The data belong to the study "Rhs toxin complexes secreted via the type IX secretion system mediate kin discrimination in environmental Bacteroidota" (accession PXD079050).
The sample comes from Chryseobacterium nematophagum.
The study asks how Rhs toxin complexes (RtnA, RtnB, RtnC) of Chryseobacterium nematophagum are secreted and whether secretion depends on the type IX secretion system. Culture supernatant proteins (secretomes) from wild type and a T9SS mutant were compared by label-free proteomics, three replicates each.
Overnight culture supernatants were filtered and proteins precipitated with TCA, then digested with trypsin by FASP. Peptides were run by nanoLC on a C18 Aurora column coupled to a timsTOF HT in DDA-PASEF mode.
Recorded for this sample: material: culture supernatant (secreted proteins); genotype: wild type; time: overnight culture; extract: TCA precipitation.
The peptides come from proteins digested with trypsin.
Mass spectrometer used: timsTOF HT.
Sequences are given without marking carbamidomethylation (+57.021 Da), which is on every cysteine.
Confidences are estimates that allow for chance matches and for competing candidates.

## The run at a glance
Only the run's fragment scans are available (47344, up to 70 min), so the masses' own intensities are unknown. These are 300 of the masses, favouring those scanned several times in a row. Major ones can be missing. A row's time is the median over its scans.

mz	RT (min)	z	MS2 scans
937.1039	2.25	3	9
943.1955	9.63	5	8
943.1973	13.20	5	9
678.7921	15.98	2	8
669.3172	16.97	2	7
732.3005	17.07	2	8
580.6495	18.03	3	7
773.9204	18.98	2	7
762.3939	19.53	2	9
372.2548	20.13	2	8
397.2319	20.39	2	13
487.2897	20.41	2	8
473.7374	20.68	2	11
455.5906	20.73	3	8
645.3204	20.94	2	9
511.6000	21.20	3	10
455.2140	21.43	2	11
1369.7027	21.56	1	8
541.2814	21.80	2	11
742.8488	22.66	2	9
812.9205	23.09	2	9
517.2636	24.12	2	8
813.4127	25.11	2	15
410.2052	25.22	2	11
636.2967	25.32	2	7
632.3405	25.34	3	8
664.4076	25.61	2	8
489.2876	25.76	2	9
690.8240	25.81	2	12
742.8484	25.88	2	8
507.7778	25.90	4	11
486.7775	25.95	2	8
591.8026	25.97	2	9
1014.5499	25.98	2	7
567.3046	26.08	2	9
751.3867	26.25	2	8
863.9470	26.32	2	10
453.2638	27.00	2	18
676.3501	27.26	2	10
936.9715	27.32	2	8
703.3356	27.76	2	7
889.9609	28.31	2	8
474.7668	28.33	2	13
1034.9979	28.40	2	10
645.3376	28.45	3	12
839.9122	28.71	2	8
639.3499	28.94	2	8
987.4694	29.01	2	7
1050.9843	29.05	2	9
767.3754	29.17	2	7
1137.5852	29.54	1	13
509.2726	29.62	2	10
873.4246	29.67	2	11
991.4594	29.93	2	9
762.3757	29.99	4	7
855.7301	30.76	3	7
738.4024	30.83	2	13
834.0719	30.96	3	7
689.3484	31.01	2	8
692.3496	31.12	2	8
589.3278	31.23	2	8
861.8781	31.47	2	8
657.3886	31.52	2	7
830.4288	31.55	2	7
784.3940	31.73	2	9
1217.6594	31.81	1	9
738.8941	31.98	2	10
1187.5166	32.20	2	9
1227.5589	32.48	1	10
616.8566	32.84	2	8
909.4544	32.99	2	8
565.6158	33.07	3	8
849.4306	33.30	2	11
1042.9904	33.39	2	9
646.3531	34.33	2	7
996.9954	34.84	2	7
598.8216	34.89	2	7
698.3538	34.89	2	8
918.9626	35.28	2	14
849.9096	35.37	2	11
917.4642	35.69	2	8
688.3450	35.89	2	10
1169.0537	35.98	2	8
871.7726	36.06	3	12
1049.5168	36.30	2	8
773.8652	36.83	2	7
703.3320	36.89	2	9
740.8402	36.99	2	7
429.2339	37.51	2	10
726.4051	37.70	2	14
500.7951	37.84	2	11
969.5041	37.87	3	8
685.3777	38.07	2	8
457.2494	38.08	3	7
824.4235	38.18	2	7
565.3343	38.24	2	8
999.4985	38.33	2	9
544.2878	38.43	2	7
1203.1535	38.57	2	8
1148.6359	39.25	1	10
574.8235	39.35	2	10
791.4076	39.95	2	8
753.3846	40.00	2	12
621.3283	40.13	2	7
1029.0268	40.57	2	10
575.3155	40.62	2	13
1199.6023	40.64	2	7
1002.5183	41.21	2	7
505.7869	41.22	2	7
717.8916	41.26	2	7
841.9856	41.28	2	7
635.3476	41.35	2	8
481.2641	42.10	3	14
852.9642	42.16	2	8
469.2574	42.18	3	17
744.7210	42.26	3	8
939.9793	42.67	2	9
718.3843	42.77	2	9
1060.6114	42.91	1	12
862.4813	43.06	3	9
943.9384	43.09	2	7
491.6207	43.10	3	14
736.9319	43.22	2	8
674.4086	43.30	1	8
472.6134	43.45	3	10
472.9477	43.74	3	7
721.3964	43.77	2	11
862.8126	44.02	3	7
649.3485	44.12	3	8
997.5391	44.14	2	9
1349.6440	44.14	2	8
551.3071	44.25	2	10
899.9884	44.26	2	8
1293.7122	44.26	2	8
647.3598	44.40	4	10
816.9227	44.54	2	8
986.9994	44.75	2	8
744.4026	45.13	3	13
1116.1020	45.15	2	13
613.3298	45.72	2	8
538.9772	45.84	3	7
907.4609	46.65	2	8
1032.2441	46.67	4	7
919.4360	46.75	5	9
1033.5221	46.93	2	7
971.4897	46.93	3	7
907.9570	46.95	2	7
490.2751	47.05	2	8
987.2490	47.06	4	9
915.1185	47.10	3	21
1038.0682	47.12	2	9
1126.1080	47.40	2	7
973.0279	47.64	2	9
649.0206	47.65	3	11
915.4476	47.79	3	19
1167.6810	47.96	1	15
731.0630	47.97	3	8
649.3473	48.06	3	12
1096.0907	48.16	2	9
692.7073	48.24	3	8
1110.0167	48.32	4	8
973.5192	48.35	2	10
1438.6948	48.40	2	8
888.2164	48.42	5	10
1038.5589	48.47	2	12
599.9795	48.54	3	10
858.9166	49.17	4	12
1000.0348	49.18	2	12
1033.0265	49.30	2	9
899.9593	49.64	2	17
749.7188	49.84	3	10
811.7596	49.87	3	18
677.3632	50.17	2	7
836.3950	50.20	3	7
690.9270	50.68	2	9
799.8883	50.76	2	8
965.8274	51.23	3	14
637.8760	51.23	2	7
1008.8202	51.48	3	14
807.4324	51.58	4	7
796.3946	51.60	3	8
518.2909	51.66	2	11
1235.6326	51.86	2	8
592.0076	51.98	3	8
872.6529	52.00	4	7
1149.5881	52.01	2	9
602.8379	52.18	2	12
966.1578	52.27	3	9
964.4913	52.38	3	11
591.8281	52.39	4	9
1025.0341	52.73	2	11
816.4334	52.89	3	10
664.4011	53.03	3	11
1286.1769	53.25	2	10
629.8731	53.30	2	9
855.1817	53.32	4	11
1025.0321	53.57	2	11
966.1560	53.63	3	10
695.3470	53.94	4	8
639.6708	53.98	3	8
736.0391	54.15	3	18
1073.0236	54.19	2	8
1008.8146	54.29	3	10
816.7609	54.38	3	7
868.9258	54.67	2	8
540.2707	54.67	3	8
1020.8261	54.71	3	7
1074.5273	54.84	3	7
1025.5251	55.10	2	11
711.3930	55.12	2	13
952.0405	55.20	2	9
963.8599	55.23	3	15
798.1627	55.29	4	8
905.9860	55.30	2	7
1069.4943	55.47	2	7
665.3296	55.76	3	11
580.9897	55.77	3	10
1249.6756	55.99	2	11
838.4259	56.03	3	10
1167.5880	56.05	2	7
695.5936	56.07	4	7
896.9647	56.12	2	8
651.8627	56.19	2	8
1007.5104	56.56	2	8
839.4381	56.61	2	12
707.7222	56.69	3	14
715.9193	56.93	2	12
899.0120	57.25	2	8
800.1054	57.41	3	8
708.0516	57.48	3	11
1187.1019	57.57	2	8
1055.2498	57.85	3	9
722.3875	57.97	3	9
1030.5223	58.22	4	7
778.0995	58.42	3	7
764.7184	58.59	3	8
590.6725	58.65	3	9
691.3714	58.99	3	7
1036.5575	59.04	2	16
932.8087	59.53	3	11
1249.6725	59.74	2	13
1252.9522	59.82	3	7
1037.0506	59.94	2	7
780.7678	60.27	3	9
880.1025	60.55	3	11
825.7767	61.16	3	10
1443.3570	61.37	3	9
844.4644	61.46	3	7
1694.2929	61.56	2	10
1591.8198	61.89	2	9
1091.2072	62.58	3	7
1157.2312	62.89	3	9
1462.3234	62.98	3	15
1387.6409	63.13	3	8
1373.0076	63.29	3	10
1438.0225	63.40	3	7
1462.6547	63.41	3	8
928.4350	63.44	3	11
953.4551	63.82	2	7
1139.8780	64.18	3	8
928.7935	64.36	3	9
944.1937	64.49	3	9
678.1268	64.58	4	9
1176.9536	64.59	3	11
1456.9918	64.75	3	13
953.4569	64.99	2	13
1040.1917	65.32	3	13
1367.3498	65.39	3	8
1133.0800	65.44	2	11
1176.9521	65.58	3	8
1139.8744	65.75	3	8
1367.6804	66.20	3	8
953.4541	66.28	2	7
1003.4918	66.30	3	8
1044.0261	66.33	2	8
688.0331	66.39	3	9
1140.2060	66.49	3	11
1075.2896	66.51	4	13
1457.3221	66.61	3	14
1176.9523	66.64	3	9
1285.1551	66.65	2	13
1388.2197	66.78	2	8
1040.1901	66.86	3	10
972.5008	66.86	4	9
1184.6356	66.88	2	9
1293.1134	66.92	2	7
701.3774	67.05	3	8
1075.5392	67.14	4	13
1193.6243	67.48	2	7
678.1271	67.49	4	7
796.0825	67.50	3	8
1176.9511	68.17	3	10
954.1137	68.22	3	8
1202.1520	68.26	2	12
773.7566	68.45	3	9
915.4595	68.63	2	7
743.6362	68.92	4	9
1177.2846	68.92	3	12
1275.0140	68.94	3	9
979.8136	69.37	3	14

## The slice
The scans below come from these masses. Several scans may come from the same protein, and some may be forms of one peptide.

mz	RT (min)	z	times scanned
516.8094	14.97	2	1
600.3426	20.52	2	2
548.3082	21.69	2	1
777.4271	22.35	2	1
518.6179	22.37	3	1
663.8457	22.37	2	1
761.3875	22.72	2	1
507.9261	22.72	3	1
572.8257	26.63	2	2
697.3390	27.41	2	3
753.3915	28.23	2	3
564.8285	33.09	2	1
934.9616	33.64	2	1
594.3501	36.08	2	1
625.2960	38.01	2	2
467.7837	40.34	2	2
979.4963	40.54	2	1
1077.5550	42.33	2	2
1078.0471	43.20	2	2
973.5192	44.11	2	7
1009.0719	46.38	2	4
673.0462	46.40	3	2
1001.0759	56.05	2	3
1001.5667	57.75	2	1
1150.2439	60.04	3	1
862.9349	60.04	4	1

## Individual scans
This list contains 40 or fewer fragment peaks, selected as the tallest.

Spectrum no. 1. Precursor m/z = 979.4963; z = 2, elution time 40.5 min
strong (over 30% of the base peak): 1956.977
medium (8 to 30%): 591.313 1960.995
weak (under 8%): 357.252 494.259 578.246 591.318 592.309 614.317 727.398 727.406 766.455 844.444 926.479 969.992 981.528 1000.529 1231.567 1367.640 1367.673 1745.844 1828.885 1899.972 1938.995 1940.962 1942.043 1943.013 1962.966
Shortlist:
1. SGDIQLISHDGMLPPYSK, probability 0.60
Protein: Alkaline phosphatase family protein (D1632_07150, A0A3M7LBP6), if the peptide is right
Fragment assignments:
- 494.259: y4
- 591.313: y5
- 614.317: b6
- 727.398: b7
- 1231.567: y11
- 1367.673: b13

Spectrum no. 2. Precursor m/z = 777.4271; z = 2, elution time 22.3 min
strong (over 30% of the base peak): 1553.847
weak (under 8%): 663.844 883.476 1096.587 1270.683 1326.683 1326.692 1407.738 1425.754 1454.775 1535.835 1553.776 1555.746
Shortlist:
1. VKTEGGVGKDWLHK, probability 0.90
Protein: Quinol:cytochrome C oxidoreductase (D1631_02605, A0A3M7TBV7)
Fragment assignments:
- 663.844: y12²⁺
- 883.476: y7
- 1096.587: y10
- 1270.683: b12
- 1326.683: y12
- 1407.738: b13
- 1454.775: y13
- 1553.847: parent

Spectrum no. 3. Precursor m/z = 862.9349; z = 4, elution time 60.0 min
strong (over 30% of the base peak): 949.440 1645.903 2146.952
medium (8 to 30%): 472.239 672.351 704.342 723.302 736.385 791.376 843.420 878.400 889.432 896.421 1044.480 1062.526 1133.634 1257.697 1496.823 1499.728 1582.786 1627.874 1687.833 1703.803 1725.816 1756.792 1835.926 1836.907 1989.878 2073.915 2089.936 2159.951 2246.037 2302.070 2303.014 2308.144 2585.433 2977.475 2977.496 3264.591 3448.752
Shortlist:
1. LAEASIEGEKLGDDAITDFLAINLASTDYAGHK, probability 0.90
Protein: Alkaline phosphatase family protein (D1632_07150, A0A3M7LBP6)
Fragment assignments:
- 472.239: b5
- 791.376: y7
- 878.400: y8
- 949.440: y9
- 1062.526: y10
- 1499.728: b15
- 1836.907: y17
- 2308.144: y22
- 2977.475: y28
- 3264.591: y31

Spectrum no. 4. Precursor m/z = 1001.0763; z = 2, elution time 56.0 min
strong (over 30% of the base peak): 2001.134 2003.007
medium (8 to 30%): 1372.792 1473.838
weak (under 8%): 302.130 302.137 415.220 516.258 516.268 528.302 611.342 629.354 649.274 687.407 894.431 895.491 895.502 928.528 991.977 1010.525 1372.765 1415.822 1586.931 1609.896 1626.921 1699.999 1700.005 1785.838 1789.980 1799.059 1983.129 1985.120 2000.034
Shortlist:
1. SDVIITPTITKDIVNIMK, probability 0.90
Protein: T9SS C-terminal target domain-containing protein (D1632_13500, A0A3M7L785)
Fragment assignments:
- 302.137: b3
- 415.220: b4
- 528.302: b5
- 611.342: b6-H2O
- 629.354: b6
- 1372.792: y12
- 1473.838: y13
- 1586.931: y14
- 1700.005: y15
- 1799.059: y16
- 2001.134: parent

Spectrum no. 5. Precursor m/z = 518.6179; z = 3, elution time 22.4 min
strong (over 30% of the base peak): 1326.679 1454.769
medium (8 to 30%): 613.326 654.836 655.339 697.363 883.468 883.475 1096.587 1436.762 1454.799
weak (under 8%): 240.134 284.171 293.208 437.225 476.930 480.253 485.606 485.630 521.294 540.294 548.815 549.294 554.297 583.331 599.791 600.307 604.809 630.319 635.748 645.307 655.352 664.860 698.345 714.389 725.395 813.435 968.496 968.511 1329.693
The same neutral mass as scan 2, in a different charge state and at about the same time. Recurring here: that scan's y7, y10, y12 and y13.
Shortlist:
1. VKTEGGVGKDWLHK, probability 0.99
Protein: Quinol:cytochrome C oxidoreductase (D1631_02605, A0A3M7TBV7)
Fragment assignments:
- 284.171: y2
- 437.225: int(WLH)
- 554.297: b6-H2O
- 583.331: y4
- 604.809: y11-NH3²⁺
- 613.326: y11²⁺
- 654.836: y12-H2O²⁺
- 655.339: y12-H2O²⁺ M+1
- 883.475: y7
- 1096.587: y10
- 1326.679: y12
- 1436.762: y13-H2O
- 1454.769: y13

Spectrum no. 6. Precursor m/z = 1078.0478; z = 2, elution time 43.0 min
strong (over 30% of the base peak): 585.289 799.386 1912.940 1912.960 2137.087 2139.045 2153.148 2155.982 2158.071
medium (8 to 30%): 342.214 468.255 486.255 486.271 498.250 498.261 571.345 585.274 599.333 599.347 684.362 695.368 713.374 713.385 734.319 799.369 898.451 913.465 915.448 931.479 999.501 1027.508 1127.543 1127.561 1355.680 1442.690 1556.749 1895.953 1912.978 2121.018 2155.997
Shortlist:
1. LQ[Deamidated]SGVINSDLQTVDVSSYTK, probability 0.95
Protein: T9SS C-terminal target domain-containing protein (D1632_13500, A0A3M7L785)
Fragment assignments:
- 486.255: b5
- 498.261: y4
- 571.345: a6
- 585.289: y5
- 599.333: b6
- 684.362: y6
- 695.368: b7-H2O
- 713.385: b7
- 799.386: y7
- 898.451: y8
- 913.465: y17²⁺
- 915.448: b9
- 999.501: y9
- 1127.561: y10
- 1355.680: y12
- 1442.690: y13
- 1556.749: y14
- 1895.953: y18-NH3
- 1912.940: y18

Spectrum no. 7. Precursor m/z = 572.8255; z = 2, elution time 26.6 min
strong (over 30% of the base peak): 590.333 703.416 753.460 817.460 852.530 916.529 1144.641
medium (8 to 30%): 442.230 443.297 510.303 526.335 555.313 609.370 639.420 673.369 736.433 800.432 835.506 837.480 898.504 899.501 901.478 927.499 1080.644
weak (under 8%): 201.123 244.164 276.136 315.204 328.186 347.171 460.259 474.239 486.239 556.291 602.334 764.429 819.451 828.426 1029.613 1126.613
Shortlist:
1. DIVNIM[Oxidation]KAPK, probability 0.99
Protein: T9SS C-terminal target domain-containing protein (D1632_13500, A0A3M7L785)
Fragment assignments:
- 201.123: a2
- 244.164: y2
- 276.136: int(M[Oxidation]K)
- 315.204: y3
- 328.186: b3
- 442.230: b4
- 443.297: y4
- 460.259: int(IM[Oxidation]KA)
- 474.239: int(VNIM[Oxidation])
- 526.335: y5-CH4SO
- 555.313: b5
- 590.333: y5
- 639.420: y6-CH4SO
- 703.416: y6
- 753.460: y7-CH4SO
- 800.432: y7-NH3
- 817.460: y7
- 837.480: b8-CH4SO
- 852.530: y8-CH4SO
- 899.501: y8-NH3
- 901.478: b8
- 916.529: y8
- 1029.613: y9
- 1144.641: parent

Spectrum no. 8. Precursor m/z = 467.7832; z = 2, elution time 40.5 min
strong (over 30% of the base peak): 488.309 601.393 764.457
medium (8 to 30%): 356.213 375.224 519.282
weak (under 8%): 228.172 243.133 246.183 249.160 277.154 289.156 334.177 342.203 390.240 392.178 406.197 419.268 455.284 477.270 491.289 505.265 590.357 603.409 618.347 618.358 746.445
Shortlist:
1. GIYIIEVK, probability 0.99
Protein: T9SS C-terminal target domain-containing protein (D1632_13500, A0A3M7L785)
Fragment assignments:
- 228.172: y2-H2O
- 243.133: int(IE)
- 246.183: y2
- 249.160: int(IY-CO)
- 277.154: int(IY)
- 334.177: b3
- 342.203: int(IEV)
- 375.224: y3
- 390.240: int(IYI)
- 455.284: int(IIEV)
- 488.309: y4
- 519.282: int(YIIE)
- 601.393: y5
- 746.445: y6-H2O
- 764.457: y6

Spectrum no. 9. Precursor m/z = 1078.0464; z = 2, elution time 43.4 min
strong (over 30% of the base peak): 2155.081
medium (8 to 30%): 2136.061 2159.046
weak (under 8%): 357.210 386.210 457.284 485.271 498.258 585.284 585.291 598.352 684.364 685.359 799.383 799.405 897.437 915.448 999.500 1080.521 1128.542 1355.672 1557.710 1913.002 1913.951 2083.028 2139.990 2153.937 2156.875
The same precursor as scan 6 and at about the same time. A modification may sit on another residue here, which would move the fragments between the two sites. Shared peaks include scan 6's b9, y4, y5, y6, y7, y9 and y12.
Shortlist:
1. LQSGVIN[Deamidated]SDLQTVDVSSYTK, probability 0.95
Protein: T9SS C-terminal target domain-containing protein (D1632_13500, A0A3M7L785)
Fragment assignments:
- 386.210: b4
- 485.271: b5
- 498.258: y4
- 585.291: y5
- 598.352: b6
- 684.364: y6
- 799.383: y7
- 897.437: b9-H2O
- 915.448: b9
- 999.500: y9
- 1355.672: y12
- 1557.710: y14
- 1913.951: y18
- 2155.081: parent

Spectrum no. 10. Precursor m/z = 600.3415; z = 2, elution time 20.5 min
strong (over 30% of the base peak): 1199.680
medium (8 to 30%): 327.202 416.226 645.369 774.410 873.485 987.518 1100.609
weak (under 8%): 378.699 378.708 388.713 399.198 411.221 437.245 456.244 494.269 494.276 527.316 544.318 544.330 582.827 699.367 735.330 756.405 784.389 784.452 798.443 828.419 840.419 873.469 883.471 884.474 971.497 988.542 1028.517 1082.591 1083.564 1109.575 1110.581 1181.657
Shortlist:
1. VLNVETKPGSR, probability 0.99
Protein: DNA topoisomerase 1 (topA, A0A3M7TDF8)
Fragment assignments:
- 327.202: b3
- 378.699: y7-H2O²⁺
- 399.198: y4-NH3
- 416.226: y4
- 437.245: y8²⁺
- 456.244: int(LNVE)
- 494.269: y9²⁺
- 544.318: y5
- 645.369: y6
- 756.405: y7-H2O
- 774.410: y7
- 784.452: b7
- 873.485: y8
- 987.518: y9
- 1082.591: y10-H2O
- 1083.564: y10-NH3
- 1100.609: y10
- 1199.680: parent

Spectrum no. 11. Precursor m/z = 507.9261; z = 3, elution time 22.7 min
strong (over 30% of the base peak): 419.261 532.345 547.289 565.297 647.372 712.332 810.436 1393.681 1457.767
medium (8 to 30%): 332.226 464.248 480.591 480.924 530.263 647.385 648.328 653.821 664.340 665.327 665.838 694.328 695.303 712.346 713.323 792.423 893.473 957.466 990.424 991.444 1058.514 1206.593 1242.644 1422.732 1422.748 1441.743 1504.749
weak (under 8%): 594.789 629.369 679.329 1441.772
Shortlist:
1. KSTFTM[Oxidation]YDLSGKK, probability 0.99
Protein: T9SS C-terminal target domain-containing protein (D1632_13500, A0A3M7L785)
Fragment assignments:
- 332.226: y3
- 419.261: y4
- 464.248: b4
- 532.345: y5
- 547.289: b5-H2O
- 565.297: b5
- 594.789: y10-NH3²⁺
- 647.372: y6
- 653.821: y11²⁺
- 679.329: b12-H2O²⁺
- 694.328: b6-H2O
- 695.303: b6-NH3
- 712.332: b6
- 792.423: y7-H2O
- 810.436: y7
- 893.473: y8-CH4SO
- 957.466: y8
- 990.424: b8
- 1058.514: y9

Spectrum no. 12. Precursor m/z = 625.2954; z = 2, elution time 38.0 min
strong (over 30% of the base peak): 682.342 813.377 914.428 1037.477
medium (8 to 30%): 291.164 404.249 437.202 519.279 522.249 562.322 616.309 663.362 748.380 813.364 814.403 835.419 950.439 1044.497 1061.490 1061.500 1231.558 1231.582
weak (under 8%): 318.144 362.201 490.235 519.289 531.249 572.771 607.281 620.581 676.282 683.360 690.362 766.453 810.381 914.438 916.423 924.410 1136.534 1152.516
Shortlist:
1. STFTMYDLSGK, probability 0.99
Protein: T9SS C-terminal target domain-containing protein (D1632_13500, A0A3M7L785)
Fragment assignments:
- 291.164: y3
- 318.144: b3-H2O
- 404.249: y4
- 437.202: b4
- 519.279: y5
- 522.249: y9-H2O²⁺
- 531.249: y9²⁺
- 572.771: y10-H2O²⁺
- 682.342: y6
- 813.377: y7
- 914.428: y8
- 1061.500: y9

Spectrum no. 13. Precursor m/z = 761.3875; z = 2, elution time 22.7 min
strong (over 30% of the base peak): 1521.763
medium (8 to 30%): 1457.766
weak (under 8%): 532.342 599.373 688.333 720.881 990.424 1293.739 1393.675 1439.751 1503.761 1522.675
Shortlist:
1. KSTFTM[Oxidation]YDLSGKK, probability 0.90
Protein: T9SS C-terminal target domain-containing protein (D1632_13500, A0A3M7L785)
Fragment assignments:
- 532.342: y5
- 688.333: b12²⁺
- 990.424: b8
- 1393.675: y12
- 1521.763: parent

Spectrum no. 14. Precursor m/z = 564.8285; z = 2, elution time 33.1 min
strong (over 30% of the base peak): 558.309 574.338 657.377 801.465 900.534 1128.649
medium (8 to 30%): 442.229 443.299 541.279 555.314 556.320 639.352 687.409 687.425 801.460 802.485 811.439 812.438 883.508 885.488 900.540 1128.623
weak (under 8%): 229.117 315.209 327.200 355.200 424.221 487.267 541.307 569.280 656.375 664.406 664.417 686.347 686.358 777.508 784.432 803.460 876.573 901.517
Relative to scan 7, the neutral mass is about 15.99 Da lighter. Shared peaks include scan 7's b4, b5 and y4. Moved by the same mass: that scan's b8 to 885.488, y5 to 574.338, y6 to 687.425, y7 to 801.465, y8 to 900.534.
Shortlist:
1. DIVNIMKAPK, probability 0.99
Protein: T9SS C-terminal target domain-containing protein (D1632_13500, A0A3M7L785)
Fragment assignments:
- 229.117: b2
- 327.200: int(IVN)
- 424.221: b4-H2O
- 442.229: b4
- 443.299: y4
- 487.267: int(NIMK)
- 555.314: b5
- 556.320: parent-NH3²⁺
- 574.338: y5
- 686.358: b6
- 687.425: y6
- 784.432: y7-NH3
- 801.465: y7
- 883.508: y8-NH3
- 885.488: b8
- 900.534: y8
- 1128.649: parent

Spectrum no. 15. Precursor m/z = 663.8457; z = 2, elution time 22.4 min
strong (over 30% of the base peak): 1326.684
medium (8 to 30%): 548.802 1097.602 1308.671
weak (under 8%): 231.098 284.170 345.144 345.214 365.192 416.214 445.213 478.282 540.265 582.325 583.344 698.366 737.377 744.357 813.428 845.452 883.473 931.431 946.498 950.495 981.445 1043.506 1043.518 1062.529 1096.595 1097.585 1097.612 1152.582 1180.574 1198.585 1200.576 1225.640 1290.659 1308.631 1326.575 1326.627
Against scan 5, the neutral mass is about 227.16 Da lighter. The peaks in common include that scan's y2, y4, y7 and y10.
Shortlist:
1. TEGGVGKDWLHK, probability 0.99
Protein: Quinol:cytochrome C oxidoreductase (D1631_02605, A0A3M7TBV7)
Fragment assignments:
- 231.098: b2
- 284.170: y2
- 345.144: b4
- 548.802: y10²⁺
- 583.344: y4
- 698.366: y5
- 744.357: b8
- 883.473: y7
- 1043.518: b10
- 1096.595: y10
- 1152.582: a11
- 1180.574: b11
- 1225.640: y11
- 1326.684: parent

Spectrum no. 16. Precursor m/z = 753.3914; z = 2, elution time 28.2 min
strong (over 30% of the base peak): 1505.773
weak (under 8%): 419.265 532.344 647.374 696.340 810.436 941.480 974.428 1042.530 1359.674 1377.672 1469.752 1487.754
Compared with scan 11, this peptide measures about 15.99 Da lighter. Shared peaks include that scan's y4, y5, y6 and y7. Moved by the same mass: that scan's b6 to 696.340, b8 to 974.428, y8 to 941.480, y9 to 1042.530.
Shortlist:
1. KSTFTMYDLSGKK, probability 0.99
Protein: T9SS C-terminal target domain-containing protein (D1632_13500, A0A3M7L785)
Fragment assignments:
- 419.265: y4
- 532.344: y5
- 647.374: y6
- 696.340: b6
- 810.436: y7
- 941.480: y8
- 974.428: b8
- 1042.530: y9
- 1359.674: b12
- 1377.672: y12
- 1505.773: parent

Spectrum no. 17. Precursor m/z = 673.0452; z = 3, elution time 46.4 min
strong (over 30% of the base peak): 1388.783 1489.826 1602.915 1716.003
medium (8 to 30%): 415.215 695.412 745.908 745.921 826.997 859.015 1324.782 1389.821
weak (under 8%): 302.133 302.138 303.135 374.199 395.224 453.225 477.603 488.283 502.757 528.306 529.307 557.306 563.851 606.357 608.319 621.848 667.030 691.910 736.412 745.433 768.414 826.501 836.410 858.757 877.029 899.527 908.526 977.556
Against scan 4, the neutral mass is about 15.98 Da heavier. Shared peaks include that scan's b3, b4 and b5. Shifted by that mass: scan 4's y12 to 1388.783, y13 to 1489.826, y14 to 1602.915, y15 to 1716.003.
Shortlist:
1. SDVIITPTITKDIVNIM[Oxidation]K, probability 0.60
Protein: T9SS C-terminal target domain-containing protein (D1632_13500, A0A3M7L785), if the peptide is right
Fragment assignments:
- 302.133: b3
- 415.215: b4
- 528.306: b5
- 667.030: parent-H2O³⁺
- 736.412: y13-H2O²⁺
- 745.433: y13²⁺
- 899.527: y16-NH3²⁺
- 1324.782: y12-CH4SO
- 1388.783: y12
- 1489.826: y13
- 1602.915: y14
- 1716.003: y15

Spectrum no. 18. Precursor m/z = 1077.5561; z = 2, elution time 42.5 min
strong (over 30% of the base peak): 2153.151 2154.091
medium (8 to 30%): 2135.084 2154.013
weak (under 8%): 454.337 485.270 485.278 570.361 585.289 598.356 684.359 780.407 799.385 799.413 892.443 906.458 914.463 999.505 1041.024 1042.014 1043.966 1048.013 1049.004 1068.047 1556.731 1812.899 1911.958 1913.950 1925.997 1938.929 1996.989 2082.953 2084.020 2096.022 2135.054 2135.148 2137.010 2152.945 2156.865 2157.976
Compared with scan 9, the neutral mass is about 0.98 Da lighter. The peaks in common include scan 9's b5, b6, y5, y6, y7 and y9. Moved by the same mass: scan 9's b9 to 914.463, y14 to 1556.731.
Shortlist:
1. LQSGVINSDLQTVDVSSYTK, probability 0.90
Protein: T9SS C-terminal target domain-containing protein (D1632_13500, A0A3M7L785)
Fragment assignments:
- 485.270: b5
- 570.361: a6
- 585.289: y5
- 598.356: b6
- 684.359: y6
- 799.385: y7
- 914.463: b9
- 999.505: y9
- 1556.731: y14
- 2154.091: parent

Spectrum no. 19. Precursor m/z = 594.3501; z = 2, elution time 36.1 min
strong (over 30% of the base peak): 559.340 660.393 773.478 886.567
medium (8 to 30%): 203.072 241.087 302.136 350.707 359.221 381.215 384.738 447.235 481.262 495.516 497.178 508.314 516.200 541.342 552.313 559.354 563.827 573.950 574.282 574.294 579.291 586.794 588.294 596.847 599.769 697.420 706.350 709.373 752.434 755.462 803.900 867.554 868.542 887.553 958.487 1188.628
Compared with scan 4, this peptide measures about 813.45 Da lighter. Shared peaks include scan 4's b3. Shifted by that mass: that scan's y12 to 559.340 (y5 here), y13 to 660.393 (y6 here), y14 to 773.478 (y7 here), y15 to 886.567 (y8 here).
Shortlist:
1. SDVIITPTITK, probability 0.90
Protein: T9SS C-terminal target domain-containing protein (D1632_13500, A0A3M7L785)
Fragment assignments:
- 302.136: b3
- 541.342: y5-H2O
- 559.340: y5
- 660.393: y6
- 755.462: y7-H2O
- 773.478: y7
- 886.567: y8

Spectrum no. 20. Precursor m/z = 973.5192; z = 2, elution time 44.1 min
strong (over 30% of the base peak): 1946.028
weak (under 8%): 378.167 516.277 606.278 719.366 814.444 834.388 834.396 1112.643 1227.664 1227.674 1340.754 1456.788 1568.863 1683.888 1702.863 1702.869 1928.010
Shortlist:
1. QISLDEVKKWITDQDK, probability 0.60
Protein: DNA topoisomerase 1 (topA, A0A3M7TDF8), if the peptide is right
Fragment assignments:
- 606.278: y5
- 719.366: y6
- 1227.674: b10
- 1340.754: b11
- 1946.028: parent

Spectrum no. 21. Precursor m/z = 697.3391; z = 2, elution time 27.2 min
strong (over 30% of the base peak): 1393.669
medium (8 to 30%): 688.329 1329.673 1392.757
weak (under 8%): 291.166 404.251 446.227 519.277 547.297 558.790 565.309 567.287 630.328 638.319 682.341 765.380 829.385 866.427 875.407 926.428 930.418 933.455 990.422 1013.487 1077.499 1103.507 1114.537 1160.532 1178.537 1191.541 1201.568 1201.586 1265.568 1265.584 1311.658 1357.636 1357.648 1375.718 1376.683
Compared with scan 11, this peptide measures about 128.09 Da lighter. Shared peaks include that scan's b8. Shifted by that mass: scan 11's y4 to 291.166 (y3 here), y5 to 404.251 (y4 here), y6 to 519.277 (y5 here), y7 to 682.341 (y6 here), y8 to 829.385 (y7 here).
Shortlist:
1. KSTFTM[Oxidation]YDLSGK, probability 0.99
Protein: T9SS C-terminal target domain-containing protein (D1632_13500, A0A3M7L785)
Fragment assignments:
- 291.166: y3
- 404.251: y4
- 519.277: y5
- 682.341: y6
- 688.329: parent-H2O²⁺
- 765.380: y7-CH4SO
- 829.385: y7
- 866.427: y8-CH4SO
- 875.407: b7
- 926.428: b8-CH4SO
- 930.418: y8
- 990.422: b8
- 1077.499: y9
- 1103.507: b9
- 1114.537: y10-CH4SO
- 1160.532: y10-H2O
- 1178.537: y10
- 1201.568: y11-CH4SO
- 1265.568: y11
- 1393.669: parent

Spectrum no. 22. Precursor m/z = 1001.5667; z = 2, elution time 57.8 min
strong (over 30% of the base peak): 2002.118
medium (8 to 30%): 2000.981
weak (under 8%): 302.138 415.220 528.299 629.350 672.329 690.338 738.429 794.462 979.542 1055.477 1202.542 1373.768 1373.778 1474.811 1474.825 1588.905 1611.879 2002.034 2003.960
Against scan 4, the neutral mass is about 0.98 Da heavier. Shared peaks include scan 4's b3, b4, b5 and b6. Shifted by that mass: scan 4's y12 to 1373.768, y13 to 1474.825.
Shortlist:
1. SDVIITPTITKDIVN[Deamidated]IMK, probability 0.80
Protein: T9SS C-terminal target domain-containing protein (D1632_13500, A0A3M7L785), if the peptide is right
Fragment assignments:
- 302.138: b3
- 415.220: b4
- 528.299: b5
- 629.350: b6
- 794.462: y14²⁺
- 1373.768: y12
- 1474.825: y13
- 1611.879: b15
- 2002.118: parent

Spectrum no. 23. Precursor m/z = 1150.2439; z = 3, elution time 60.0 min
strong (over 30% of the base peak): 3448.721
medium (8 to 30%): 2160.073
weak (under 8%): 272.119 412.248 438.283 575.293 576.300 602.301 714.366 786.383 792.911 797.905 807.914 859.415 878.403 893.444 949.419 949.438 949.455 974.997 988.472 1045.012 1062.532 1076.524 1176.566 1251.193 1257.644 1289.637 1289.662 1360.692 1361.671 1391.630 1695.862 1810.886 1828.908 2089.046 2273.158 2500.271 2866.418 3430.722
The same neutral mass as scan 3, at another charge and at about the same time. Recurring here: scan 3's y8, y9 and y10.
Shortlist:
1. LAEASIEGEKLGDDAITDFLAINLASTDYAGHK, probability 0.90
Protein: Alkaline phosphatase family protein (D1632_07150, A0A3M7LBP6)
Fragment assignments:
- 575.293: y5
- 714.366: b7
- 797.905: b16-H2O²⁺
- 859.415: y16-H2O²⁺
- 878.403: y8
- 949.438: y9
- 988.472: b19²⁺
- 1045.012: b20²⁺
- 1062.532: y10
- 1176.566: y11
- 1289.637: y12
- 1360.692: y13
- 1695.862: b17-H2O
- 1810.886: b18-H2O
- 1828.908: b18
- 2089.046: b20
- 2160.073: b21
- 2273.158: b22
- 2500.271: b24
- 3448.721: parent

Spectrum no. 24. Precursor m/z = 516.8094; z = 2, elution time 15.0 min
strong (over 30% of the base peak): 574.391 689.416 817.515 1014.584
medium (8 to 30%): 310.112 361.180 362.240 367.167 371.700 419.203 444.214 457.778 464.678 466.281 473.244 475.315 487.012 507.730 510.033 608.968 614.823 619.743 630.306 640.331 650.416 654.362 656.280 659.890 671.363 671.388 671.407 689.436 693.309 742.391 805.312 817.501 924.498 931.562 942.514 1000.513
Shortlist:
1. TNKDVISKK, probability 0.99
Protein: T9SS C-terminal target domain-containing protein (D1632_13500, A0A3M7L785)
Fragment assignments:
- 362.240: y3
- 466.281: y8²⁺
- 475.315: y4
- 574.391: y5
- 671.363: b6
- 671.407: y6-H2O
- 689.416: y6
- 817.515: y7
- 931.562: y8

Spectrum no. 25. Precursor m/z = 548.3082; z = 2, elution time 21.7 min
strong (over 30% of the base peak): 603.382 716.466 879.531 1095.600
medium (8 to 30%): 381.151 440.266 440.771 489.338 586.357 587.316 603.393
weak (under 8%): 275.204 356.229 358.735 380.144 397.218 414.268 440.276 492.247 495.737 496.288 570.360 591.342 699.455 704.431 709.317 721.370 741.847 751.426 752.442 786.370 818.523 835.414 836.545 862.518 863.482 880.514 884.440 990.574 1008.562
Shortlist:
1. SEYINTLKK, probability 0.99
Protein: Uncharacterized protein (D1632_08690, A0A3M7LA83)
Fragment assignments:
- 275.204: y2
- 358.735: y6²⁺
- 380.144: b3
- 440.266: y7²⁺
- 489.338: y4
- 492.247: int(YINT)
- 586.357: y5-NH3
- 603.382: y5
- 716.466: y6
- 879.531: y7
- 990.574: y8-H2O
- 1008.562: y8
- 1095.600: parent

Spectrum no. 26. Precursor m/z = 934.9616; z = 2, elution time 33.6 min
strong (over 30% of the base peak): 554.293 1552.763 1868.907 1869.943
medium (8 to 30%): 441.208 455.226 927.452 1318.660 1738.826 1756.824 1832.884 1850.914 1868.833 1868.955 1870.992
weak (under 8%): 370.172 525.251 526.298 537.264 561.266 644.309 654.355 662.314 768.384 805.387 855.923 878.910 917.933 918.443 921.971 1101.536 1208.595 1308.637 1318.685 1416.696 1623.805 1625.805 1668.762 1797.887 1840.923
Shortlist:
1. SASAPFTTSTLQQEASSR, probability 0.90
Protein: DNA topoisomerase 1 (topA, A0A3M7TDF8)
Fragment assignments:
- 561.266: b6
- 644.309: b7-H2O
- 662.314: b7
- 768.384: y14-NH3²⁺
- 805.387: y7
- 855.923: y16²⁺
- 1308.637: y12
- 1552.763: y14
- 1623.805: y15
- 1868.907: parent

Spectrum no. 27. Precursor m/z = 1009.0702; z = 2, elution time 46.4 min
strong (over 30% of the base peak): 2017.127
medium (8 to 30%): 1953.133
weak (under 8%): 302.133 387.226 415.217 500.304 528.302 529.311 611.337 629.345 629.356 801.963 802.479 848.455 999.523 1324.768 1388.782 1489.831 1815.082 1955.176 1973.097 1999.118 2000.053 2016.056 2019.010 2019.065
Against scan 4, the neutral mass is about 15.99 Da heavier. Recurring here: scan 4's b3, b4, b5 and b6. Shifted by that mass: that scan's y12 to 1388.782, y13 to 1489.831, y16 to 1815.082.
Shortlist:
1. SDVIITPTITKDIVNIM[Oxidation]K, probability 0.90
Protein: T9SS C-terminal target domain-containing protein (D1632_13500, A0A3M7L785)
Fragment assignments:
- 302.133: b3
- 387.226: a4
- 415.217: b4
- 528.302: b5
- 611.337: b6-H2O
- 629.345: b6
- 801.963: y14²⁺
- 848.455: y7
- 1388.782: y12
- 1489.831: y13
- 1815.082: y16
- 2017.127: parent

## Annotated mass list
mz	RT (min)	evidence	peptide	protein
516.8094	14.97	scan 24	TNKDVISKK	T9SS C-terminal target domain-containing protein (A0A3M7L785)
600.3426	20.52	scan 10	VLNVETKPGSR	topA
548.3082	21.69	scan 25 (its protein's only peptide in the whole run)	SEYINTLKK	Uncharacterized protein (A0A3M7LA83) (rests on one peptide)
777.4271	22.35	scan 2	VKTEGGVGKDWLHK	Quinol:cytochrome C oxidoreductase (A0A3M7TBV7)
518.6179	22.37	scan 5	VKTEGGVGKDWLHK	Quinol:cytochrome C oxidoreductase (A0A3M7TBV7)
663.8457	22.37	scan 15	TEGGVGKDWLHK	Quinol:cytochrome C oxidoreductase (A0A3M7TBV7)
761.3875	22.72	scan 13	KSTFTM[Oxidation]YDLSGKK	T9SS C-terminal target domain-containing protein (A0A3M7L785)
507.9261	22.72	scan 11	KSTFTM[Oxidation]YDLSGKK	T9SS C-terminal target domain-containing protein (A0A3M7L785)
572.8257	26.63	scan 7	DIVNIM[Oxidation]KAPK	T9SS C-terminal target domain-containing protein (A0A3M7L785)
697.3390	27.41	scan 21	KSTFTM[Oxidation]YDLSGK	T9SS C-terminal target domain-containing protein (A0A3M7L785)
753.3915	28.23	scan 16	KSTFTMYDLSGKK	T9SS C-terminal target domain-containing protein (A0A3M7L785)
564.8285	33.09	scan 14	DIVNIMKAPK	T9SS C-terminal target domain-containing protein (A0A3M7L785)
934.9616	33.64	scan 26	SASAPFTTSTLQQEASSR	topA
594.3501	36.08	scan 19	SDVIITPTITK	T9SS C-terminal target domain-containing protein (A0A3M7L785)
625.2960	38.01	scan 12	STFTMYDLSGK	T9SS C-terminal target domain-containing protein (A0A3M7L785)
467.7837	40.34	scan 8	GIYIIEVK	T9SS C-terminal target domain-containing protein (A0A3M7L785)
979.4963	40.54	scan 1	SGDIQLISHDGMLPPYSK (uncertain)	Alkaline phosphatase family protein (A0A3M7LBP6), if the peptide is right
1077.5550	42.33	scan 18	LQSGVINSDLQTVDVSSYTK	T9SS C-terminal target domain-containing protein (A0A3M7L785)
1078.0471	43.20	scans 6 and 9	LQ[Deamidated]SGVINSDLQTVDVSSYTK	T9SS C-terminal target domain-containing protein (A0A3M7L785)
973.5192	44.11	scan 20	QISLDEVKKWITDQDK (uncertain)	topA, if the peptide is right
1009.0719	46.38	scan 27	SDVIITPTITKDIVNIM[Oxidation]K	T9SS C-terminal target domain-containing protein (A0A3M7L785)
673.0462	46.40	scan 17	SDVIITPTITKDIVNIM[Oxidation]K (uncertain)	T9SS C-terminal target domain-containing protein (A0A3M7L785), if the peptide is right
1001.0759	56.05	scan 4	SDVIITPTITKDIVNIMK	T9SS C-terminal target domain-containing protein (A0A3M7L785)
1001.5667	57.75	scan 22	SDVIITPTITKDIVN[Deamidated]IMK (uncertain)	T9SS C-terminal target domain-containing protein (A0A3M7L785), if the peptide is right
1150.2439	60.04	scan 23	LAEASIEGEKLGDDAITDFLAINLASTDYAGHK	Alkaline phosphatase family protein (A0A3M7LBP6)
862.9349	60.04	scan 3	LAEASIEGEKLGDDAITDFLAINLASTDYAGHK	Alkaline phosphatase family protein (A0A3M7LBP6)

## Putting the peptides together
- Scans 2, 5 and 15: 2 peptides of Quinol:cytochrome C oxidoreductase (D1631_02605, A0A3M7TBV7). These scans cover residues 65-78 of its 452 residues.
- Scans 4, 6, 7, 8, 9, 11, 12, 13, 14, 16, 18, 19, 21, 24 and 27: 9 peptides of T9SS C-terminal target domain-containing protein (D1632_13500, A0A3M7L785). These scans cover residues 635-705 of its 709 residues. Scans 17 and 22 may belong here too.
- Scans 10 and 26: 2 peptides of DNA topoisomerase 1 (topA, A0A3M7TDF8). These scans cover residues 232-260 of its 853 residues. Scan 20 may belong here too.